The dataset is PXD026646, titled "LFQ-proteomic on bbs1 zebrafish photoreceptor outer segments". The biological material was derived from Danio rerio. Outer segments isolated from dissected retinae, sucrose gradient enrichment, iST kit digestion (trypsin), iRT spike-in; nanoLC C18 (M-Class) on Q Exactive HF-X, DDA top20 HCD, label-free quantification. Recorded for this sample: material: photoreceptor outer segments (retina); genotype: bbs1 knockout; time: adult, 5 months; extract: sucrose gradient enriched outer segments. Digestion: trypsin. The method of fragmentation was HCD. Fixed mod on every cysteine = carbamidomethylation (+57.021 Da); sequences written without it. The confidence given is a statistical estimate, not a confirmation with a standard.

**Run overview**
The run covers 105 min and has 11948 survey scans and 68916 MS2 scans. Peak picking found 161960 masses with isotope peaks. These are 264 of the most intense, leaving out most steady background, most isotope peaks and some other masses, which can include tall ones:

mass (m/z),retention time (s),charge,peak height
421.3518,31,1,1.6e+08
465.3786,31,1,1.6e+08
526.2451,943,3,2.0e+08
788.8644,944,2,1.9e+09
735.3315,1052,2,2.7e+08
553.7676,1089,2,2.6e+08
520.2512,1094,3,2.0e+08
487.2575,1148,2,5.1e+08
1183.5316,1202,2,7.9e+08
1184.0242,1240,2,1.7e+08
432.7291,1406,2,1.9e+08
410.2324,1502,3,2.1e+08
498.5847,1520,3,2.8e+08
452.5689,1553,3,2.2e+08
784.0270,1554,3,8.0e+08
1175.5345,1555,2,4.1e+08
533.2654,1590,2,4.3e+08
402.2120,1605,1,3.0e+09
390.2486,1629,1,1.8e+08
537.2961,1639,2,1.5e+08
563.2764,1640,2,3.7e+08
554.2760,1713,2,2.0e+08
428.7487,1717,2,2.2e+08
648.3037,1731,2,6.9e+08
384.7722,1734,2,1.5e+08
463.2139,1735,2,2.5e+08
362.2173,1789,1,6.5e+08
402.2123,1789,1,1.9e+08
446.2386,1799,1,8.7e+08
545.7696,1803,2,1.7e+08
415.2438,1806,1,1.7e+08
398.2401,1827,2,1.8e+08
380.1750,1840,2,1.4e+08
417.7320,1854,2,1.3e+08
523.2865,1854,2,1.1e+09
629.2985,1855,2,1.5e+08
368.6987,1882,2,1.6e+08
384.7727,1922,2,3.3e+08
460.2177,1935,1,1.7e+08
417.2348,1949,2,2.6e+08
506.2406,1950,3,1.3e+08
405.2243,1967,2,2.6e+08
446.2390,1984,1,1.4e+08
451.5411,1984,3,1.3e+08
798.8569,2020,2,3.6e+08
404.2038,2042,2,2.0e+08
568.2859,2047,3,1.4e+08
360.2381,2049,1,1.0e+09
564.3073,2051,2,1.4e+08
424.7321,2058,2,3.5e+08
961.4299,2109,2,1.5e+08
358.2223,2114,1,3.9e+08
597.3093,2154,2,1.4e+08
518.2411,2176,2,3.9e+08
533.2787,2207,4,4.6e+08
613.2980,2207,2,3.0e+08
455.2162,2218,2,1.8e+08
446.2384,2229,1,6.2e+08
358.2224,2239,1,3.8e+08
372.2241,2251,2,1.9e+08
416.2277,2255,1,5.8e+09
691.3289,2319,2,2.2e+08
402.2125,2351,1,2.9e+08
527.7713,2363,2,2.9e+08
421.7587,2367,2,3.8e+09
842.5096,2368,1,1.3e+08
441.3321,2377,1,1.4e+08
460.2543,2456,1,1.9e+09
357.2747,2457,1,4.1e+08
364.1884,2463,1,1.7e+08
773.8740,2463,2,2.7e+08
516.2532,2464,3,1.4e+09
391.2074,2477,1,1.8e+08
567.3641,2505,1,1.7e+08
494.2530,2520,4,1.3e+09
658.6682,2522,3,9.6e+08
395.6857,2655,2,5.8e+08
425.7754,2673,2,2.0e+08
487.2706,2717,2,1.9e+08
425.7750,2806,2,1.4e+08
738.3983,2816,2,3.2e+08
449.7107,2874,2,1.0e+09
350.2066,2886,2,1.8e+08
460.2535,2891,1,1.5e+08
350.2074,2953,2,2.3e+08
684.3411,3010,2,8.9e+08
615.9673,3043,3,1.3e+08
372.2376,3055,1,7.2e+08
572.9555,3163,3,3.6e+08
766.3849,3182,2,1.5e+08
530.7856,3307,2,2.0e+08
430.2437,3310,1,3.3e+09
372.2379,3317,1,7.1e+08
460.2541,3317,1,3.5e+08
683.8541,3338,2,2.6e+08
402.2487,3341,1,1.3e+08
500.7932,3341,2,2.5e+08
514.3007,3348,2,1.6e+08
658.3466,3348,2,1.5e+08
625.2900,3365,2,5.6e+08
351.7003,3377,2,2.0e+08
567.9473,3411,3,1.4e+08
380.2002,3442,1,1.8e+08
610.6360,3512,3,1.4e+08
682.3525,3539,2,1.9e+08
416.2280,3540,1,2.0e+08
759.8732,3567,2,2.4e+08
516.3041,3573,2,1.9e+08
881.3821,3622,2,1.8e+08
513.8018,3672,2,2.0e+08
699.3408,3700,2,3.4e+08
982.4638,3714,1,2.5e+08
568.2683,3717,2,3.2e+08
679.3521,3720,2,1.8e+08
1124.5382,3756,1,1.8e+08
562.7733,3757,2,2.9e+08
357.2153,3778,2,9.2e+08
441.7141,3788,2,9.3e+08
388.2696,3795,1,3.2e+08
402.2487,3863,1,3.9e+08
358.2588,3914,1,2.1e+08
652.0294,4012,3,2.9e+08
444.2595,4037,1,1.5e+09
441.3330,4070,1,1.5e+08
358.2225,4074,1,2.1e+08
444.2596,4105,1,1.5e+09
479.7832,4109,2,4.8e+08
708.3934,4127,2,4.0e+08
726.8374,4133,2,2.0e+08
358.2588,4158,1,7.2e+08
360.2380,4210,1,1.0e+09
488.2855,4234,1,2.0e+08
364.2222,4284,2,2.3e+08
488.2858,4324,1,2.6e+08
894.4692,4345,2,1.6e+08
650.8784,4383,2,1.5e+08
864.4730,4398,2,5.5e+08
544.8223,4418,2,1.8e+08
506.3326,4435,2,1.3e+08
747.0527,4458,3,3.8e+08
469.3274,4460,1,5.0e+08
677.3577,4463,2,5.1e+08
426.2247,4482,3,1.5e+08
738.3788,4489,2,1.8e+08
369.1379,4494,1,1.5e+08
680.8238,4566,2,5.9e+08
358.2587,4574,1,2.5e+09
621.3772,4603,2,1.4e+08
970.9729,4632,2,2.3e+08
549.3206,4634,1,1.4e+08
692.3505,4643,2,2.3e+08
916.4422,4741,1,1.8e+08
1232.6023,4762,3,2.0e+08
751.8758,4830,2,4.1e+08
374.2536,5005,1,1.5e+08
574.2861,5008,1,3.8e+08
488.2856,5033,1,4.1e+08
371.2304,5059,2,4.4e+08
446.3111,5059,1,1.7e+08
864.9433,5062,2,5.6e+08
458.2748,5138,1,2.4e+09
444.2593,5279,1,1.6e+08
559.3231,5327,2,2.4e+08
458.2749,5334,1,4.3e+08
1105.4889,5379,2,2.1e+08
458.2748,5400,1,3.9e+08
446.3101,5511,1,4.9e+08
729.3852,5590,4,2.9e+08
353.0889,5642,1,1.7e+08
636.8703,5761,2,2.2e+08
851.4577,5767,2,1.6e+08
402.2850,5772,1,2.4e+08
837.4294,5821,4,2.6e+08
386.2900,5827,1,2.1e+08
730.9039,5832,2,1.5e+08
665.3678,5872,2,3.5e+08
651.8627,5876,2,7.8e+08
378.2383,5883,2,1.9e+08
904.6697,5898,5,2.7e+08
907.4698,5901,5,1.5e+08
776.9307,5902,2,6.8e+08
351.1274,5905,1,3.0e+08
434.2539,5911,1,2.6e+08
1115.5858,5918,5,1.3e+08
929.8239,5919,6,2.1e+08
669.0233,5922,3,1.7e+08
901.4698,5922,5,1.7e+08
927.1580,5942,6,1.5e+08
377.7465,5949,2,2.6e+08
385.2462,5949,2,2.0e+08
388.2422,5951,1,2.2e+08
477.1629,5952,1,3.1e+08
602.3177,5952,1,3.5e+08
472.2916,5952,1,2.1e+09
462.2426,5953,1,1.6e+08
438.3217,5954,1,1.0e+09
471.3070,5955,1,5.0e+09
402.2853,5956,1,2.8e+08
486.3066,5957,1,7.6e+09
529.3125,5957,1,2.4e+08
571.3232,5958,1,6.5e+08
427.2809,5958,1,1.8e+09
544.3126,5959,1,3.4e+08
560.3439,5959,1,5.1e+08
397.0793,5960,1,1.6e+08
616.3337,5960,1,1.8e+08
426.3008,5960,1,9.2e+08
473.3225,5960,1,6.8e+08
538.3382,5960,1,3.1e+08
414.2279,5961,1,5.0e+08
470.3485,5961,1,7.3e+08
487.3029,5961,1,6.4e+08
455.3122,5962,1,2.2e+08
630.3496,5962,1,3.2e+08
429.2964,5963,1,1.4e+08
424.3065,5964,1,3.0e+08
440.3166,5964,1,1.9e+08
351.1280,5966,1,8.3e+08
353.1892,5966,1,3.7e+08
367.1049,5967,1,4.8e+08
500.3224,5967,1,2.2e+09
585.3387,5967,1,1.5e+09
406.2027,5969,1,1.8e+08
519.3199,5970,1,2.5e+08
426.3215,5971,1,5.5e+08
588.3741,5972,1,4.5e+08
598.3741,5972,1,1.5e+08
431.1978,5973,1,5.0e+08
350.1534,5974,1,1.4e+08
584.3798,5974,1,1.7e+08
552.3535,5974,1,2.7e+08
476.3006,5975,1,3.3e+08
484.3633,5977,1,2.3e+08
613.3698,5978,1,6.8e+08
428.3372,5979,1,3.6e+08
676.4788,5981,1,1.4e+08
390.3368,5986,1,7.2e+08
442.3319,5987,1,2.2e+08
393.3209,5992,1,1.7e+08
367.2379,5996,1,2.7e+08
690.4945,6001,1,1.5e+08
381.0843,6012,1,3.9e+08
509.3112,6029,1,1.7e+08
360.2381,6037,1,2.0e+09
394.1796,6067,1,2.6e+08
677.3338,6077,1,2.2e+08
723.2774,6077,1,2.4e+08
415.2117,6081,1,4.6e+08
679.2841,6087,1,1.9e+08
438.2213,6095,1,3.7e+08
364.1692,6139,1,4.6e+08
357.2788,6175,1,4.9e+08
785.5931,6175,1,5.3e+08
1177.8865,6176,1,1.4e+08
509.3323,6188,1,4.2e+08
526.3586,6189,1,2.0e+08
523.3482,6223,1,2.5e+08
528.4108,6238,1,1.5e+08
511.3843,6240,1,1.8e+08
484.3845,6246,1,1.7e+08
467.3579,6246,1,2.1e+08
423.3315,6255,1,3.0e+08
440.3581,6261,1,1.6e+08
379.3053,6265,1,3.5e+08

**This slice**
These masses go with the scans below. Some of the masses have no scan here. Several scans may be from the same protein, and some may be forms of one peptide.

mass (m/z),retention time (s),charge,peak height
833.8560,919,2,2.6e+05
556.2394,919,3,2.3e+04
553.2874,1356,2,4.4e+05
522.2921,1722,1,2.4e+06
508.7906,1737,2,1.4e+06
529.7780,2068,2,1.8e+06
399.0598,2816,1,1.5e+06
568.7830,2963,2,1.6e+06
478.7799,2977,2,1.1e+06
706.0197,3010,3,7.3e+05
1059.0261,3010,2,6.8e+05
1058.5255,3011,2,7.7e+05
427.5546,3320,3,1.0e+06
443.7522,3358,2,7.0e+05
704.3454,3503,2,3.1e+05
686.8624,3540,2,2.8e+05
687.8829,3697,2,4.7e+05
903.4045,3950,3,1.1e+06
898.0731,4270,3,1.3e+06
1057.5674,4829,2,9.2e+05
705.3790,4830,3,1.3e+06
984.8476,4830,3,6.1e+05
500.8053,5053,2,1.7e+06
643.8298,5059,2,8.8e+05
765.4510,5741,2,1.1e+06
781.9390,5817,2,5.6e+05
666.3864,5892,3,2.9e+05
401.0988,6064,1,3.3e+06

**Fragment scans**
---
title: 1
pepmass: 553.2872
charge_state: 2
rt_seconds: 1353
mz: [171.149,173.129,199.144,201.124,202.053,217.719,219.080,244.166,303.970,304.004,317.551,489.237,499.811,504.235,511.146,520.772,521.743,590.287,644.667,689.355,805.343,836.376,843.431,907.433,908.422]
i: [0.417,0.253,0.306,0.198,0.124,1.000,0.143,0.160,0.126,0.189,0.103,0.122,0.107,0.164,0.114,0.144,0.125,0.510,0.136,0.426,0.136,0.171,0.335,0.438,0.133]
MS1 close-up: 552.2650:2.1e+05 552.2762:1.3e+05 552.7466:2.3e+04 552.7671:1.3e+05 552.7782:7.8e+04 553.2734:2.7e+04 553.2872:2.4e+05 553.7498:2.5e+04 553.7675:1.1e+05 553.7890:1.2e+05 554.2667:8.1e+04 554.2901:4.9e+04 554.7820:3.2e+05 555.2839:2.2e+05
Annotation: 489.237 is y4, 590.287 is y5 +T, 689.355 is y6 +V, 836.376 is y7 +M[Oxidation], 907.433 is y8 +A, 199.144 is b2 +VV, 843.431 is y8-CH4SO, 171.149 is a2
Best candidate: VVAM[Oxidation]VTGERQ
Confidence in the match: 0.99

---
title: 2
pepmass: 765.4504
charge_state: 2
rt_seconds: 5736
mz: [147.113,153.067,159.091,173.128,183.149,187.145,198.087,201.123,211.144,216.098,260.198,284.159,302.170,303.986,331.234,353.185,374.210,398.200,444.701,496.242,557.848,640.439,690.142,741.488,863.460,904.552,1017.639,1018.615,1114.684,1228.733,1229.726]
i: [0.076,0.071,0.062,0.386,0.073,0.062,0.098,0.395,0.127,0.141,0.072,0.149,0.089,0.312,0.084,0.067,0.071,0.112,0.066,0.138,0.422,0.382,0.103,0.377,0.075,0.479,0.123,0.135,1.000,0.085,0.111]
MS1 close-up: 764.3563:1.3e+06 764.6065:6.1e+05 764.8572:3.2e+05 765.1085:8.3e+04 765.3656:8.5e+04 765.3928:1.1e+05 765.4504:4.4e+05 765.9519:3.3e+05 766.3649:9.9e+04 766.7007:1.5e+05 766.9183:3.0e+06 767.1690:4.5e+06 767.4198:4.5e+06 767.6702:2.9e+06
Annotation: 147.113 is y1 +K, 260.198 is y2 +L, 331.234 is y3 +A, 640.439 is y6 +PIV, 741.488 is y7 +T, 904.552 is y8 +Y, 1017.639 is y9 +L, 1114.684 is y10 +P, 557.848 is y10 2+, 1228.733 is y11 +N, 201.123 is b2 +SL, 302.170 is b3 +T, 284.159 is b3-H2O, 398.200 is b4-H2O, 496.242 is b5-NH3, 173.128 is a2, 183.149 is internal-PL-CO, 198.087 is internal-TN-H2O, 211.144 is internal-PL, 216.098 is internal-TN, 374.210 is internal-PLY, 1229.726 is y11 M+1
Best candidate: SLTNPLYTPIVALK
Confidence in the match: 0.99

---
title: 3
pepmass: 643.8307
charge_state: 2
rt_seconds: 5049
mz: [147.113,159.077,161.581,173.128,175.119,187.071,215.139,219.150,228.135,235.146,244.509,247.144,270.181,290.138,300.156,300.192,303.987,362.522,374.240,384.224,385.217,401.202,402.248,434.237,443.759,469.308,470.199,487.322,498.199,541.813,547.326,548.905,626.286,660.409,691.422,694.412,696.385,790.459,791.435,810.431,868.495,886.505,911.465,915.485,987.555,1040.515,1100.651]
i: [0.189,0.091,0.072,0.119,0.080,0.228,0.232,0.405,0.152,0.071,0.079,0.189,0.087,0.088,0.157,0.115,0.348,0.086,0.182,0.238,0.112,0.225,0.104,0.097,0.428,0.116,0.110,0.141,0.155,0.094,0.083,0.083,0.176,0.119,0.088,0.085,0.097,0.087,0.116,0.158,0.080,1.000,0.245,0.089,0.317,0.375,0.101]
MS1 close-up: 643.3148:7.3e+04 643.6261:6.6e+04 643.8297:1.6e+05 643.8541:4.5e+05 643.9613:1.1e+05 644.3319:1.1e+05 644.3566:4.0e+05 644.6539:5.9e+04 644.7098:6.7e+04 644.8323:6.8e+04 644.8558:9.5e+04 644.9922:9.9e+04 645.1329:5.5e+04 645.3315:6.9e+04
Annotation: 175.119 is y1 +R, 402.248 is y4 +GAV, 696.385 is y6 +FF, 810.431 is y7 +N, 911.465 is y8 +T, 1040.515 is y9 +E, 247.144 is b2 +VF, 385.217 is y4-NH3, 219.150 is a2, 228.135 is internal-GAV
Best candidate: VFETNFFGAVR
Confidence in the match: 0.99
Probable co-eluting peptide: GEITPELLGVMK [z=2] - 147.113 is y1, 187.071 is b2, 300.156 is b3, 401.202 is b4, 547.326 is y5, 660.409 is y6, 886.505 is y8, 987.555 is y9

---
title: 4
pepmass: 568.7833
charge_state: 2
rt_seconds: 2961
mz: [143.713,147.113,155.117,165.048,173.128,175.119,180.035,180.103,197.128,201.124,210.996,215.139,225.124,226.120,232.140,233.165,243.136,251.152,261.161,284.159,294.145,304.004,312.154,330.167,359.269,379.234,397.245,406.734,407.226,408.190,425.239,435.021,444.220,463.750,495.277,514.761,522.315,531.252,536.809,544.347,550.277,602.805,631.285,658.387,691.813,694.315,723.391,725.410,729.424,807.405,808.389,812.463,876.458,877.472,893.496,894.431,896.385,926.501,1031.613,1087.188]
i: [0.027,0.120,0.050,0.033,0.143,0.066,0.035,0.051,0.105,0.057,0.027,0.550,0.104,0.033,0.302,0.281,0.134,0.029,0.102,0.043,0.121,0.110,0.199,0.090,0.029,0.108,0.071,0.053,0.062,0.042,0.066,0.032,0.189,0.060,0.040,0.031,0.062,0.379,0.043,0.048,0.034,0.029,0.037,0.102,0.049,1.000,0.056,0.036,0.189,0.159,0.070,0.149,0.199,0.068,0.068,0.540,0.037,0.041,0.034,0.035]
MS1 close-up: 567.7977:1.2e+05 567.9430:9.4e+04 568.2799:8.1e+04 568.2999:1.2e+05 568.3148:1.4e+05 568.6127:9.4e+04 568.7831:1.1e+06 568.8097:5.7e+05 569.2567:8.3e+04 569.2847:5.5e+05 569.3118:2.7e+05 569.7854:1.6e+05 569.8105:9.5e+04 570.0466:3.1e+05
Annotation: 175.119 is y1 +R, 232.140 is y2 +G, 444.220 is y4 +PD, 531.252 is y5 +S, 694.315 is y6 +Y, 807.405 is y7 +I, 894.431 is y8 +S, 243.136 is b2 +EL, 330.167 is b3 +S, 225.124 is b2-H2O, 312.154 is b3-H2O, 425.239 is b4-H2O, 215.139 is a2, 173.128 is internal-LS-CO, 201.124 is internal-LS
Best candidate: ELSIYSPDGR
Confidence in the match: 0.99

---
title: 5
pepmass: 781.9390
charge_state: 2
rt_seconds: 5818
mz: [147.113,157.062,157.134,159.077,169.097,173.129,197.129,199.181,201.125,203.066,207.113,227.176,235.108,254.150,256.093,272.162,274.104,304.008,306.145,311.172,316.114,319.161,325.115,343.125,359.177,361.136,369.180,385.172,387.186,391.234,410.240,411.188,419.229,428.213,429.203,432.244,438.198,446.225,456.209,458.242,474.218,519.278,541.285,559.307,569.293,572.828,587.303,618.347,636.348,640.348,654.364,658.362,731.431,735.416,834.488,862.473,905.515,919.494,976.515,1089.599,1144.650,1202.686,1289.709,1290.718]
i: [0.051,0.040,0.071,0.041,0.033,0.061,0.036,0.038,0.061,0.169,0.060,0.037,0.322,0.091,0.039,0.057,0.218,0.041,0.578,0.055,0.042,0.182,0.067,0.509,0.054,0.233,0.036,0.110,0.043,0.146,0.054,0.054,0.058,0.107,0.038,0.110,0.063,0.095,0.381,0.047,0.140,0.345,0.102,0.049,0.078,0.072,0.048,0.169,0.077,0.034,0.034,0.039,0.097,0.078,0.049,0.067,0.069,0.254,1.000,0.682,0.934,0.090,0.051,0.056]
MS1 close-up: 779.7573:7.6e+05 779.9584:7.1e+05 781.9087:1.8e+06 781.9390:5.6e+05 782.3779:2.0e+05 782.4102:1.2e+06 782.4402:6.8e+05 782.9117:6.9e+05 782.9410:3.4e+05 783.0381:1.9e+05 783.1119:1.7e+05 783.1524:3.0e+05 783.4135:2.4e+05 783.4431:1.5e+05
Annotation: 636.348 is y6, 735.416 is y7 +V, 834.488 is y8 +V, 905.515 is y9 +A, 1144.650 is y12 +PAA, 572.828 is y12 2+, 235.108 is b2 +YA, 306.145 is b3 +A, 419.229 is b4 +I, 658.362 is b7 +PAA, 640.348 is b7-H2O, 207.113 is a2, 391.234 is a4, 311.172 is internal-PAAA, 410.240 is internal-PAAAV
Best candidate: YAAIPAAAVVGLGSFR
Confidence in the match: 0.90
Probable co-eluting peptide: SDASILGGMIVSIGDK [z=2] - 147.113 is y1, 203.066 is b2, 274.104 is b3, 319.161 is y3, 361.136 is b4, 432.244 is y4, 474.218 is b5, 519.278 is y5, 587.303 is b6, 618.347 is y6, 731.431 is y7, 862.473 is y8, 919.494 is y9, 976.515 is y10, 1089.599 is y11, 1202.686 is y12, 1289.709 is y13

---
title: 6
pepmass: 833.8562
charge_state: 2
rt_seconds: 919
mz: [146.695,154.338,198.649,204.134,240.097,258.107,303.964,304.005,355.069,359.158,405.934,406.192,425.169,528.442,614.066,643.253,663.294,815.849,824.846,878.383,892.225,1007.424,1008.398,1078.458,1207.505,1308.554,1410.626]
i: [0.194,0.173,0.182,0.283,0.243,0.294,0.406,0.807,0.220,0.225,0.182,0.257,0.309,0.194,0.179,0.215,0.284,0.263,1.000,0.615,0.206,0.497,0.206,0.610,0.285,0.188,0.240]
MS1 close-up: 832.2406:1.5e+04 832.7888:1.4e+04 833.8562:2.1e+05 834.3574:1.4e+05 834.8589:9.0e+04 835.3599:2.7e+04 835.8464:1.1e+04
Annotation: 204.134 is y2 +GK, 406.192 is y4 +SD, 663.294 is y6 +EQ, 878.383 is y8 +SQ, 1007.424 is y9 +E, 1078.458 is y10 +A, 1207.505 is y11 +E, 1308.554 is y12 +T, 258.107 is b2 +QE, 359.158 is b3 +T, 240.097 is b2-H2O, 643.253 is b6-NH3, 824.846 is prec-H2O 2+
Best candidate: QETTEAESQEQSDGK
Confidence in the match: 0.99

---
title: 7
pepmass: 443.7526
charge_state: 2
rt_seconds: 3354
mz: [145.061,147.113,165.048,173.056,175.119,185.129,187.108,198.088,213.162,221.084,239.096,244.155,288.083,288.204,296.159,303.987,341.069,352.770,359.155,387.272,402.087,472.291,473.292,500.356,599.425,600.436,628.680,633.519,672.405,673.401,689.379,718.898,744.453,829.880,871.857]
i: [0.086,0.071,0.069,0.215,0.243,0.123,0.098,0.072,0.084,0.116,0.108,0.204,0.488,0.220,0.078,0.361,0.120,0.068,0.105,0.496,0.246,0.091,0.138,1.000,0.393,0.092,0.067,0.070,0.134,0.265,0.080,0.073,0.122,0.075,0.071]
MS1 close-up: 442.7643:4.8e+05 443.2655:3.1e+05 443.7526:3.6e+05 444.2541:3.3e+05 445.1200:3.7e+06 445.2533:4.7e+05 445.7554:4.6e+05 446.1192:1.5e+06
Annotation: 175.119 is y1 +R, 288.204 is y2 +L, 387.272 is y3 +V, 500.356 is y4 +L, 599.425 is y5 +V, 173.056 is b2 +DG, 288.083 is b3 +D, 145.061 is a2, 213.162 is internal-VL
Best candidate: DGDVLVLR
Confidence in the match: 0.99

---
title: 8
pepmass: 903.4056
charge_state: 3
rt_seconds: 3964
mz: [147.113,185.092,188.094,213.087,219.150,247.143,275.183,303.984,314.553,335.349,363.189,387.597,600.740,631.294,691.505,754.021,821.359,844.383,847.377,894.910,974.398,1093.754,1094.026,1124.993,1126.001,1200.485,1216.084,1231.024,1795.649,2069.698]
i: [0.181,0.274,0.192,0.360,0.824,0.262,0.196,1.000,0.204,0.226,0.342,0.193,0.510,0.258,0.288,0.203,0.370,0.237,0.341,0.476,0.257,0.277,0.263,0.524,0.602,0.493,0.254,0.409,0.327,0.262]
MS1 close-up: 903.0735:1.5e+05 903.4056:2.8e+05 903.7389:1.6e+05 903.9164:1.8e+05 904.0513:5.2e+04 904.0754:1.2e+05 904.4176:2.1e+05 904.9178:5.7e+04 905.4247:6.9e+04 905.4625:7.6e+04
Annotation: 974.398 is y8, 1200.485 is y10 +PE, 600.740 is y10 2+, 1124.993 is y20 2+, 1231.024 is y22 2+ +PD, 247.143 is b2 +FV, 219.150 is a2
Best candidate: FVPDPSLLDHGQSNPEDADM[Oxidation]YSTR via the M+1 peak
Confidence in the match: 0.60

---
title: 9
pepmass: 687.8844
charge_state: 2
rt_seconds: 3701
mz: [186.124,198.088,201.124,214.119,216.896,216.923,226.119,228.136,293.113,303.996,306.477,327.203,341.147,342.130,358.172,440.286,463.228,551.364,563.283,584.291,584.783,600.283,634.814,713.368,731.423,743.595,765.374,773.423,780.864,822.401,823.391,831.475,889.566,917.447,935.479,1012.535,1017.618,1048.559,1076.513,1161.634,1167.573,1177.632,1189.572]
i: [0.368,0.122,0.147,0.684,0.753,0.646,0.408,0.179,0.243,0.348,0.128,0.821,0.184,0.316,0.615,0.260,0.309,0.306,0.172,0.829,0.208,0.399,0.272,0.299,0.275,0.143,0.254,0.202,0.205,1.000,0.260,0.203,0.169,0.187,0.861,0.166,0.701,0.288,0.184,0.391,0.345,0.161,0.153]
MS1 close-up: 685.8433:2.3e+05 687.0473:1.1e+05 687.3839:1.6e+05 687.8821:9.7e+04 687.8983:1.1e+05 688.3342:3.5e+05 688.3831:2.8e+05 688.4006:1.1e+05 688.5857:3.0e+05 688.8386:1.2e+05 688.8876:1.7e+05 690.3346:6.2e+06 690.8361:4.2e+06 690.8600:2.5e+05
Annotation: 563.283 is y5, 765.374 is y7 +TT, 822.401 is y8 +G, 935.479 is y9 +I, 1048.559 is y10 +L, 1161.634 is y11 +L, 214.119 is b2 +NV, 327.203 is b3 +L, 440.286 is b4 +L, 186.124 is a2
Best candidate: NVLLIGTTGTETR
Confidence in the match: 0.99

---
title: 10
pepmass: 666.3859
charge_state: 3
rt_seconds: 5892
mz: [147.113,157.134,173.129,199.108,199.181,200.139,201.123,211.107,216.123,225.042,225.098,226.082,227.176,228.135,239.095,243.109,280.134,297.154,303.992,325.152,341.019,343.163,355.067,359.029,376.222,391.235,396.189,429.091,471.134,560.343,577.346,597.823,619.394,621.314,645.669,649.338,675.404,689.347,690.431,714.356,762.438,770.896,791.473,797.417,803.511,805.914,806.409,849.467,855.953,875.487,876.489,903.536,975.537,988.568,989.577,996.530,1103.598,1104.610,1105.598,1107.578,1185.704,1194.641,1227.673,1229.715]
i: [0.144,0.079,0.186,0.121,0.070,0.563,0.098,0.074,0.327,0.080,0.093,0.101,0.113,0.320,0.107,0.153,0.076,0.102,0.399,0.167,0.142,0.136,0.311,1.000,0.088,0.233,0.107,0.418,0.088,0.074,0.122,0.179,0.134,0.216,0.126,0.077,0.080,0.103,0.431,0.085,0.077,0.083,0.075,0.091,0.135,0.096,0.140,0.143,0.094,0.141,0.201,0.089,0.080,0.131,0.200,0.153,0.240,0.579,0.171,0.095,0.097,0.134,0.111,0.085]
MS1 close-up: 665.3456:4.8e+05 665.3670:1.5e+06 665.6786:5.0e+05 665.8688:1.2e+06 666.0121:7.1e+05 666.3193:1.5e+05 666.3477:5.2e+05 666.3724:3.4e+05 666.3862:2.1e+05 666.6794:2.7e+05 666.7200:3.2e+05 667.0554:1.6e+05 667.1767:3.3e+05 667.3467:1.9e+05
Annotation: 147.113 is y1 +K, 376.222 is y3 +TQ, 675.404 is y6 +SLV, 762.438 is y7 +S, 849.467 is y8 +S, 996.530 is y9 +F, 1194.641 is y11 +PT, 597.823 is y11 2+, 619.394 is b6, 690.431 is b7 +A, 803.511 is b8 +L
Best candidate: AHALLLALPTFSSSLVTQK
Confidence in the match: 0.99

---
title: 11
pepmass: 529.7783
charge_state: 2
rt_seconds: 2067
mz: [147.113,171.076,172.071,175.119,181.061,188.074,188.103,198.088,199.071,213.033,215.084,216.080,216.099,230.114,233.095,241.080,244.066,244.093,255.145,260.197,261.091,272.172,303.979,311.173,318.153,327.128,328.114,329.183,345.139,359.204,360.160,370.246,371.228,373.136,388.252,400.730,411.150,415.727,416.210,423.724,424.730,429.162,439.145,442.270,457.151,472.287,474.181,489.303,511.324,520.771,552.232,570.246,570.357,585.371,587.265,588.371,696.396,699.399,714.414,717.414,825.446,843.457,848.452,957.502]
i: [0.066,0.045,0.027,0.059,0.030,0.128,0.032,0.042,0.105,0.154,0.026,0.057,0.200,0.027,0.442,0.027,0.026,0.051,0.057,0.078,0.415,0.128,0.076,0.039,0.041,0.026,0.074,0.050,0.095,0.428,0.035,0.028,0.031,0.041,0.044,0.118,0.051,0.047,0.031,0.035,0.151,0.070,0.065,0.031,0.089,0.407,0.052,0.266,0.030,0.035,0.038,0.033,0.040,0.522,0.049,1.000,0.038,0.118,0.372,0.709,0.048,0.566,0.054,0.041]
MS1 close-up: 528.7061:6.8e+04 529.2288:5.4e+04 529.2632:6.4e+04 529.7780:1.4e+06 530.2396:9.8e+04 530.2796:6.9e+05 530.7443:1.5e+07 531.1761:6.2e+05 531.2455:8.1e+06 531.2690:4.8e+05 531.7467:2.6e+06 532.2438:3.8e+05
Annotation: 175.119 is y1 +R, 272.172 is y2 +P, 359.204 is y3 +S, 472.287 is y4 +I, 585.371 is y5 +L, 714.414 is y6 +E, 843.457 is y7 +E, 957.502 is y8 +N, 216.099 is b2 +TN, 345.139 is b3 +E, 474.181 is b4 +E, 587.265 is b5 +L, 255.145 is y2-NH3, 696.396 is y6-H2O, 825.446 is y7-H2O, 198.088 is b2-H2O, 199.071 is b2-NH3, 327.128 is b3-H2O, 328.114 is b3-NH3, 457.151 is b4-NH3, 570.246 is b5-NH3, 188.103 is a2, 520.771 is prec-H2O 2+, 244.093 is internal-NE, 373.136 is internal-NEE
Best candidate: TNEELISPR
Confidence in the match: 0.99

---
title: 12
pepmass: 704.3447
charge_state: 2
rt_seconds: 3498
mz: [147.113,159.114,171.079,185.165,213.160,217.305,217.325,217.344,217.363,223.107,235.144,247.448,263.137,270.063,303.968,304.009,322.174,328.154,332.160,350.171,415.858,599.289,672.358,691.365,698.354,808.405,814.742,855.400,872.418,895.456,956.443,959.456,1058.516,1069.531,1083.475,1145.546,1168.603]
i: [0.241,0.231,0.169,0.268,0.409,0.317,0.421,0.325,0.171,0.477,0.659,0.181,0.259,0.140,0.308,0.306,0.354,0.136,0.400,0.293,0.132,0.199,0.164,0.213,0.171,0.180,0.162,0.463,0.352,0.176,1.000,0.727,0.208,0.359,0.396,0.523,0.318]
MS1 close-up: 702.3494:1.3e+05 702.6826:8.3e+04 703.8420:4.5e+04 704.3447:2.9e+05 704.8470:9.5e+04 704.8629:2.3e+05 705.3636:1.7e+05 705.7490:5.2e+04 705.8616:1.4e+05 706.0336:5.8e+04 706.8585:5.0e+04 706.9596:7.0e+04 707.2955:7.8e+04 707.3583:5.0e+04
Annotation: 147.113 is y1 +K, 599.289 is y5, 698.354 is y6 +V, 872.418 is y8 +SS, 959.456 is y9 +S, 1058.516 is y10 +V, 1145.546 is y11 +S, 263.137 is b2 +VY, 350.171 is b3 +S, 855.400 is y8-NH3, 895.456 is y9-CH4SO, 332.160 is b3-H2O, 235.144 is a2, 322.174 is a3
Best candidate: VYSVSSSVASM[Oxidation]FK
Confidence in the match: 0.99

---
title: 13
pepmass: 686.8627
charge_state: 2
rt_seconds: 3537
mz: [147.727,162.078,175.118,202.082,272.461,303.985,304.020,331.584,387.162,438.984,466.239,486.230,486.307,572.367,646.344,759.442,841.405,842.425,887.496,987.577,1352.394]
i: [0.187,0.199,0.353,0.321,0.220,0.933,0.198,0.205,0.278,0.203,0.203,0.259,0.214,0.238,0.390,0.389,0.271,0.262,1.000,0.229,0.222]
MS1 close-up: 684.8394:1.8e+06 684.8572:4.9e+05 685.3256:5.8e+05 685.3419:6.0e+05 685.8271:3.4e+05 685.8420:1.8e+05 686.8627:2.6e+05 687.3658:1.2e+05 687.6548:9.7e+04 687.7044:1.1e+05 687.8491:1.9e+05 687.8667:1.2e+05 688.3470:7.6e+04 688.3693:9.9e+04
Annotation: 175.118 is y1 +R, 646.344 is y6, 759.442 is y7 +L, 887.496 is y8 +Q, 202.082 is b2 +SN, 387.162 is b4 +NA, 486.230 is b5 +V
Best candidate: SNNAVQLVETAAR
Confidence in the match: 0.99

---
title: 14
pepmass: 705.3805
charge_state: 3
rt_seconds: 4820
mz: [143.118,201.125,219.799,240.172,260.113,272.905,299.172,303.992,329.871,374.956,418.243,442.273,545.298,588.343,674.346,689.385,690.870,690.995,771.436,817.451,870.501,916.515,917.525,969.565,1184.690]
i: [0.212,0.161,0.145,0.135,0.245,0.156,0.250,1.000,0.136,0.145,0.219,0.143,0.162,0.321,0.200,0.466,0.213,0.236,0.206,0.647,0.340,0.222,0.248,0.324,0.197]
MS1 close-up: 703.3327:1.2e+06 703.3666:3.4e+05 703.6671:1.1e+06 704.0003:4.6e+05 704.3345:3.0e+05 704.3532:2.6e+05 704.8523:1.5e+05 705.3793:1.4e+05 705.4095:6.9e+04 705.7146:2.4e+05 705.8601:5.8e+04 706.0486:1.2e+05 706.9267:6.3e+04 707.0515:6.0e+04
Annotation: 418.243 is y4, 588.343 is y6 +GL, 689.385 is y7 +T, 817.451 is y8 +Q, 916.515 is y9 +V, 299.172 is b3 +AVQ, 545.298 is b5 +FV, 674.346 is b6 +E, 143.118 is a2, 917.525 is y9 M+1
Best candidate: AVQFVEEQPGLVQTGLGSVR
Confidence in the match: 0.90

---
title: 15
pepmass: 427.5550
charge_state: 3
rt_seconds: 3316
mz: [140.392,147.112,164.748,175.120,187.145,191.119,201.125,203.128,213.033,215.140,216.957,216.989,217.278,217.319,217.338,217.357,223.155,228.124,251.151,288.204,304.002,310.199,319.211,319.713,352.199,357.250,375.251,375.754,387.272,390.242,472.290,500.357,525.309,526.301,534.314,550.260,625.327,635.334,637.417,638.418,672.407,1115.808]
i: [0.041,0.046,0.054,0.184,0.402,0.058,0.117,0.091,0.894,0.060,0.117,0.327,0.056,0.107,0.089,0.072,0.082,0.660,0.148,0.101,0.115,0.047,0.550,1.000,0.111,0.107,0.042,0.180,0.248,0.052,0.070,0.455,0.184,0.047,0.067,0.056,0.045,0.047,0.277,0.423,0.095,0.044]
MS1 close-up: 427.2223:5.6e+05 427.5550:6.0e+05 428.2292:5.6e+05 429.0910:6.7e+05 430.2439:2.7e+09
Annotation: 175.120 is y1 +R, 288.204 is y2 +I, 387.272 is y3 +V, 500.357 is y4 +I, 637.417 is y5 +H, 319.211 is y5 2+
Best candidate: GGYHDNHIVIR
Confidence in the match: 0.99

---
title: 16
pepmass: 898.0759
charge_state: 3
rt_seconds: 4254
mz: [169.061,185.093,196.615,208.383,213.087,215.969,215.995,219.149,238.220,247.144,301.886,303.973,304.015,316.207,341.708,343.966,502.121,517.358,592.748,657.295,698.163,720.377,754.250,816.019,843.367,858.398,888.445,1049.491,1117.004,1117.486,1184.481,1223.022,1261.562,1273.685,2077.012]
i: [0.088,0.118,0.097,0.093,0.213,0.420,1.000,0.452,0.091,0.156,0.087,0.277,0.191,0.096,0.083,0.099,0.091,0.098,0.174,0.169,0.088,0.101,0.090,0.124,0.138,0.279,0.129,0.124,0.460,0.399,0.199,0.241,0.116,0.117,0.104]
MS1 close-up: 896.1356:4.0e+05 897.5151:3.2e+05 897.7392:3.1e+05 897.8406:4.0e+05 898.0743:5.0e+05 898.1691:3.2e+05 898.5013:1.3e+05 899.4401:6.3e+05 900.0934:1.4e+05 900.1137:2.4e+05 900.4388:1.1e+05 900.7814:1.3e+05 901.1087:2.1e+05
Annotation: 657.295 is y5, 843.367 is y7 +AD, 1184.481 is y10 +PED, 592.748 is y10 2+, 1117.004 is y20 2+, 1223.022 is y22 2+ +PD, 247.144 is b2 +FV, 858.398 is b16-H2O 2+, 219.149 is a2, 316.207 is a3
Best candidate: FVPDPSLLDHGQSNPEDADMYSTR via the M+1 peak
Confidence in the match: 0.60

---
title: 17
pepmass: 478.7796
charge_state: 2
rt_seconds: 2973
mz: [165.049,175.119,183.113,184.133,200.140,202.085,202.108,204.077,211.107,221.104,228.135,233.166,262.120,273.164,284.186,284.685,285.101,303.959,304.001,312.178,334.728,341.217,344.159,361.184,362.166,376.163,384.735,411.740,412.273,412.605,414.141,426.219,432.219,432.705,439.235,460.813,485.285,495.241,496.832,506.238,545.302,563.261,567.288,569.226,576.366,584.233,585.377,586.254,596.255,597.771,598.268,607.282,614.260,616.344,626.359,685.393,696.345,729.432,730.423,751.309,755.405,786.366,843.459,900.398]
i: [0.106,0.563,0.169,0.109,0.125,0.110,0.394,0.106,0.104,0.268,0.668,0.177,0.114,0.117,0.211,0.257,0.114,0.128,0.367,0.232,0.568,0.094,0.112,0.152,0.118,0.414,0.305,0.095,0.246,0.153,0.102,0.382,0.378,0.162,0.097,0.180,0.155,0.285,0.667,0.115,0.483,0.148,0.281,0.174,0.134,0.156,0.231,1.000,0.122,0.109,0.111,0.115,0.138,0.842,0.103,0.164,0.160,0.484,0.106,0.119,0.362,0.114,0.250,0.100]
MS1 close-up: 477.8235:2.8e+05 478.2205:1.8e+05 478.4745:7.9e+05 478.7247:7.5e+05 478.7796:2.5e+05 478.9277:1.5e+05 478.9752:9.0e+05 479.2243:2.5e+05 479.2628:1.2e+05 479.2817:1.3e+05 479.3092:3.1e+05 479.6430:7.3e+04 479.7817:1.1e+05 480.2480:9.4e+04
Annotation: 175.119 is y1 +R, 361.184 is y3 +GE, 432.219 is y4 +A, 545.302 is y5 +I, 616.344 is y6 +A, 729.432 is y7 +I, 843.459 is y8 +N, 228.135 is b2 +IN, 341.217 is b3 +I, 344.159 is y3-NH3, 211.107 is b2-NH3, 200.140 is a2
Best candidate: INIAIAGER
Confidence in the match: 0.99
Probable co-eluting peptide: M[Oxidation]HESLHLFNSICNHR [z=4] - 285.101 is b2, 312.178 is y2, 414.141 is b3, 426.219 is y3, 586.254 is y4, 614.260 is b5, 786.366 is y6

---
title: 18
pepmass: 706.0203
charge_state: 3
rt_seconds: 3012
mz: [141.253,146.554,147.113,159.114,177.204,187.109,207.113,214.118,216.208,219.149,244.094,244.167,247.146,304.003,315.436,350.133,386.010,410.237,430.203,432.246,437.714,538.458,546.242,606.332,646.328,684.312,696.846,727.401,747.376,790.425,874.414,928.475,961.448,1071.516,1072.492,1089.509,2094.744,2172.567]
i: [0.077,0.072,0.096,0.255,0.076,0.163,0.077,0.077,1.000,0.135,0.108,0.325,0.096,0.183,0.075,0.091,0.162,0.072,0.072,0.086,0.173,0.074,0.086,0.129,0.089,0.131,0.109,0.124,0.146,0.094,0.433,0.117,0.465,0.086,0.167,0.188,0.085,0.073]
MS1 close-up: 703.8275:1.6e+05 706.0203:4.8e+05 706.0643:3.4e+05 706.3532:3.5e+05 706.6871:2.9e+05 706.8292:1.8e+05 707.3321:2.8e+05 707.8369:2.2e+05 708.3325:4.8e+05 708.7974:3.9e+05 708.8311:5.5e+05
Annotation: 147.113 is y1 +K, 432.246 is y4 +SPT, 874.414 is y8, 437.714 is y8 2+, 961.448 is y9 +S, 1089.509 is y10 +Q, 187.109 is b2 +SV, 928.475 is b10, 1072.492 is y10-NH3, 159.114 is a2, 214.118 is internal-AAA
Best candidate: SVVNVESAAAVQSPDTESPTK
Confidence in the match: 0.90

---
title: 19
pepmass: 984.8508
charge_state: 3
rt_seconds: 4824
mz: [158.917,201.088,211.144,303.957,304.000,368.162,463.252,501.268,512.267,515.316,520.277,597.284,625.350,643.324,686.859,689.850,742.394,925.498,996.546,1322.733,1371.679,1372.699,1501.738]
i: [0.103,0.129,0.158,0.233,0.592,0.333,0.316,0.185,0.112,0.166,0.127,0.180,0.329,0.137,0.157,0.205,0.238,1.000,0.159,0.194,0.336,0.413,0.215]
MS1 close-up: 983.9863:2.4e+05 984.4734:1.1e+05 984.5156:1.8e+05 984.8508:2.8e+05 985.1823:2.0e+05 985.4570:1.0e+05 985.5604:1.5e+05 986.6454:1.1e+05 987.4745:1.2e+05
Annotation: 515.316 is y5, 925.498 is y9, 463.252 is y9 2+, 996.546 is y10 +A, 201.088 is b2 +EA, 625.350 is b6, 520.277 is internal-PPPVE, 597.284 is internal-PIADEA
Best candidate: EAIPLTPPPVEASQPIADEAPPSEPVTAK via the M+1 peak
Confidence in the match: 0.60

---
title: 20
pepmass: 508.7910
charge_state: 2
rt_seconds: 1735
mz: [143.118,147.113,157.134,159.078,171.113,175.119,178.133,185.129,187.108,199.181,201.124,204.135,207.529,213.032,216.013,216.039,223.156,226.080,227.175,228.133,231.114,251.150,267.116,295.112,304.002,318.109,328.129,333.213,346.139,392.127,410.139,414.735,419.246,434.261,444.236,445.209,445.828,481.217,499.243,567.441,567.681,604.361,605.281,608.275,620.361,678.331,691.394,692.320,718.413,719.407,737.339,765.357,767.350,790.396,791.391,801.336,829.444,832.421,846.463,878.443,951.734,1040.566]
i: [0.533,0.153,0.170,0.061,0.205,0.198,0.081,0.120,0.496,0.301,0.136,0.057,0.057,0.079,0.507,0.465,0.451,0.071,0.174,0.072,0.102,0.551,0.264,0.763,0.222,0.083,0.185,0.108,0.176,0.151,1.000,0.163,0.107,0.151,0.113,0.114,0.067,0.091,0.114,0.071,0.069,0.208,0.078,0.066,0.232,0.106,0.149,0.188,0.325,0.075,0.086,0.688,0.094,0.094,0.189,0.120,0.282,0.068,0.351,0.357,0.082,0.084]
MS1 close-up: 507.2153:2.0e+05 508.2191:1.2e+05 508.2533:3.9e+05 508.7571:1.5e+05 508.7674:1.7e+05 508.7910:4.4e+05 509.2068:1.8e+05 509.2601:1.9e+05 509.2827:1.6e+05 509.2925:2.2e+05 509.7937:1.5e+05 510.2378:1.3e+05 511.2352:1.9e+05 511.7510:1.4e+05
Annotation: 147.113 is y1 +K, 333.213 is y3 +SV, 434.261 is y4 +T, 604.361 is y6 +GL, 718.413 is y7 +N, 846.463 is y8 +Q, 171.113 is b2 +AV, 829.444 is y8-NH3, 414.735 is y8-H2O 2+, 143.118 is a2
Best candidate: AVQNGLTSVK
Confidence in the match: 0.99

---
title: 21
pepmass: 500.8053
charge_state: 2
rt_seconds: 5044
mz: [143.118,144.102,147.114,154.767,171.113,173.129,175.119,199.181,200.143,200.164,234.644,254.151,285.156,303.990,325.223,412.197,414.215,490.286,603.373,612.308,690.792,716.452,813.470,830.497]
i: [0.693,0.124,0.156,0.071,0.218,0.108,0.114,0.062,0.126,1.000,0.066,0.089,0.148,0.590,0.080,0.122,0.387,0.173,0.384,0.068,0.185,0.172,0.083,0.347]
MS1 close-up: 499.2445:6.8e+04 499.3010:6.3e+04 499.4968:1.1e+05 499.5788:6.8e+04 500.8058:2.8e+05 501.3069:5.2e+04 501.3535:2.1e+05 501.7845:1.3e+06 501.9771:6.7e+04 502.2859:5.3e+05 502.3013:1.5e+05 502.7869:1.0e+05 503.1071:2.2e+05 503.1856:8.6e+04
Annotation: 147.114 is y1 +K, 490.286 is y4 +ETL, 603.373 is y5 +L, 716.452 is y6 +L, 830.497 is y7 +N, 171.113 is b2 +GL, 285.156 is b3 +N, 813.470 is y7-NH3, 143.118 is a2
Best candidate: GLNLLETLK
Confidence in the match: 0.99

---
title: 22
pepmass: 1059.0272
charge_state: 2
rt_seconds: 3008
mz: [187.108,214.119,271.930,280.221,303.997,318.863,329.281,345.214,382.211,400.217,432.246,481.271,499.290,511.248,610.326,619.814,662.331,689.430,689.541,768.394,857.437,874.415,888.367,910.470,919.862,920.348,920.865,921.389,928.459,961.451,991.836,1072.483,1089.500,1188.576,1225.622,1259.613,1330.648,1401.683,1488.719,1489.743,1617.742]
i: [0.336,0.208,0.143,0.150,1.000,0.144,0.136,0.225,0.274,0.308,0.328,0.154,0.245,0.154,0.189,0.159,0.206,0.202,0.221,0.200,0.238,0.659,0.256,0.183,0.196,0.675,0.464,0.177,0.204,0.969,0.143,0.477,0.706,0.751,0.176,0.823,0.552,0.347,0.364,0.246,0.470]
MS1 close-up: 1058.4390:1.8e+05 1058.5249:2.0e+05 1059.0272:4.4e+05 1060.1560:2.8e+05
Annotation: 345.214 is y3 +PTK, 432.246 is y4 +S, 662.331 is y6 +TE, 874.415 is y8 +PD, 961.451 is y9 +S, 1089.500 is y10 +Q, 1188.576 is y11 +V, 1259.613 is y12 +A, 1330.648 is y13 +A, 1401.683 is y14 +A, 1488.719 is y15 +S, 1617.742 is y16 +E, 187.108 is b2 +SV, 400.217 is b4 +VN, 499.290 is b5 +V, 857.437 is b9, 1072.483 is y10-NH3, 382.211 is b4-H2O, 481.271 is b5-H2O, 610.326 is b6-H2O, 768.394 is b8-H2O, 910.470 is b10-H2O, 1225.622 is b13-NH3, 214.119 is internal-VN
Best candidate: SVVNVESAAAVQSPDTESPTK via the M+1 peak
Confidence in the match: 0.99

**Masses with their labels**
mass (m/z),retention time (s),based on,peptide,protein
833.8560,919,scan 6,QETTEAESQEQSDGK,dlgap4a
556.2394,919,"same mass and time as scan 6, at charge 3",QETTEAESQEQSDGK,dlgap4a
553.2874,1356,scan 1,VVAM[Oxidation]VTGERQ,irgq2
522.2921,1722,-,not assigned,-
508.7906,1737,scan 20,AVQNGLTSVK,apool
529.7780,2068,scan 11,TNEELISPR,apool
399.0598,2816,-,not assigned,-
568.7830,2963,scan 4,ELSIYSPDGR,apool
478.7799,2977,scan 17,INIAIAGER,irgq2
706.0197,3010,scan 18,SVVNVESAAAVQSPDTESPTK,apool
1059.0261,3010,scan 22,SVVNVESAAAVQSPDTESPTK via the M+1 peak,apool
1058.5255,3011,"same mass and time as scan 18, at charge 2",SVVNVESAAAVQSPDTESPTK,apool
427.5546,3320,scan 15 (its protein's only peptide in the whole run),GGYHDNHIVIR,hecw2a (rests on one peptide)
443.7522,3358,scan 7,DGDVLVLR,ddi2
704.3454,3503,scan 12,VYSVSSSVASM[Oxidation]FK,apool
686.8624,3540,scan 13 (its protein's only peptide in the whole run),SNNAVQLVETAAR,Voltage-dependent calcium channel subunit alpha-2/delta-1 isoform X1 (A0AC58HWM7) (rests on one peptide)
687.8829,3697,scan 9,NVLLIGTTGTETR,ddi2
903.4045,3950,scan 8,FVPDPSLLDHGQSNPEDADM[Oxidation]YSTR via the M+1 peak (uncertain),"apool, if the peptide is right"
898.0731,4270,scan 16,FVPDPSLLDHGQSNPEDADMYSTR via the M+1 peak (uncertain),"apool, if the peptide is right"
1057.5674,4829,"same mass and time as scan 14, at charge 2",AVQFVEEQPGLVQTGLGSVR,apool
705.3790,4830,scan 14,AVQFVEEQPGLVQTGLGSVR,apool
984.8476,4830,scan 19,EAIPLTPPPVEASQPIADEAPPSEPVTAK via the M+1 peak (uncertain),"apool, if the peptide is right"
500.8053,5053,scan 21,GLNLLETLK,irgq2
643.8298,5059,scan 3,VFETNFFGAVR,rdh8b
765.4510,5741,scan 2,SLTNPLYTPIVALK,rdh8b
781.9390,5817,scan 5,YAAIPAAAVVGLGSFR,apool
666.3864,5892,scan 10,AHALLLALPTFSSSLVTQK,irgq2
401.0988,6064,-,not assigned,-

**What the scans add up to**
- Scans 1, 10, 17 and 21: 4 peptides of Immunity-related GTPase family, q2 (irgq2, Q1LY91). These scans cover residues 7-15, 38-46, 213-231 and 370-379 of its 379 residues.
- Scans 2 and 3: 2 peptides of Retinol dehydrogenase (rdh8b, F1QT23). These scans cover residues 112-122 and 257-270 of its 317 residues.
- Scans 4, 5, 11, 12, 14, 18, 20 and 22: 7 peptides of MICOS complex subunit (apool, Q58EI3). These scans cover residues 8-23, 31-69, 78-87, 168-180 and 190-210 of its 457 residues. Scans 8, 16 and 19 may belong here too.
- Scans 7 and 9: 2 peptides of Protein DDI1 homolog 2 (ddi2, Q6TH22). These scans cover residues 68-75 and 349-361 of its 411 residues.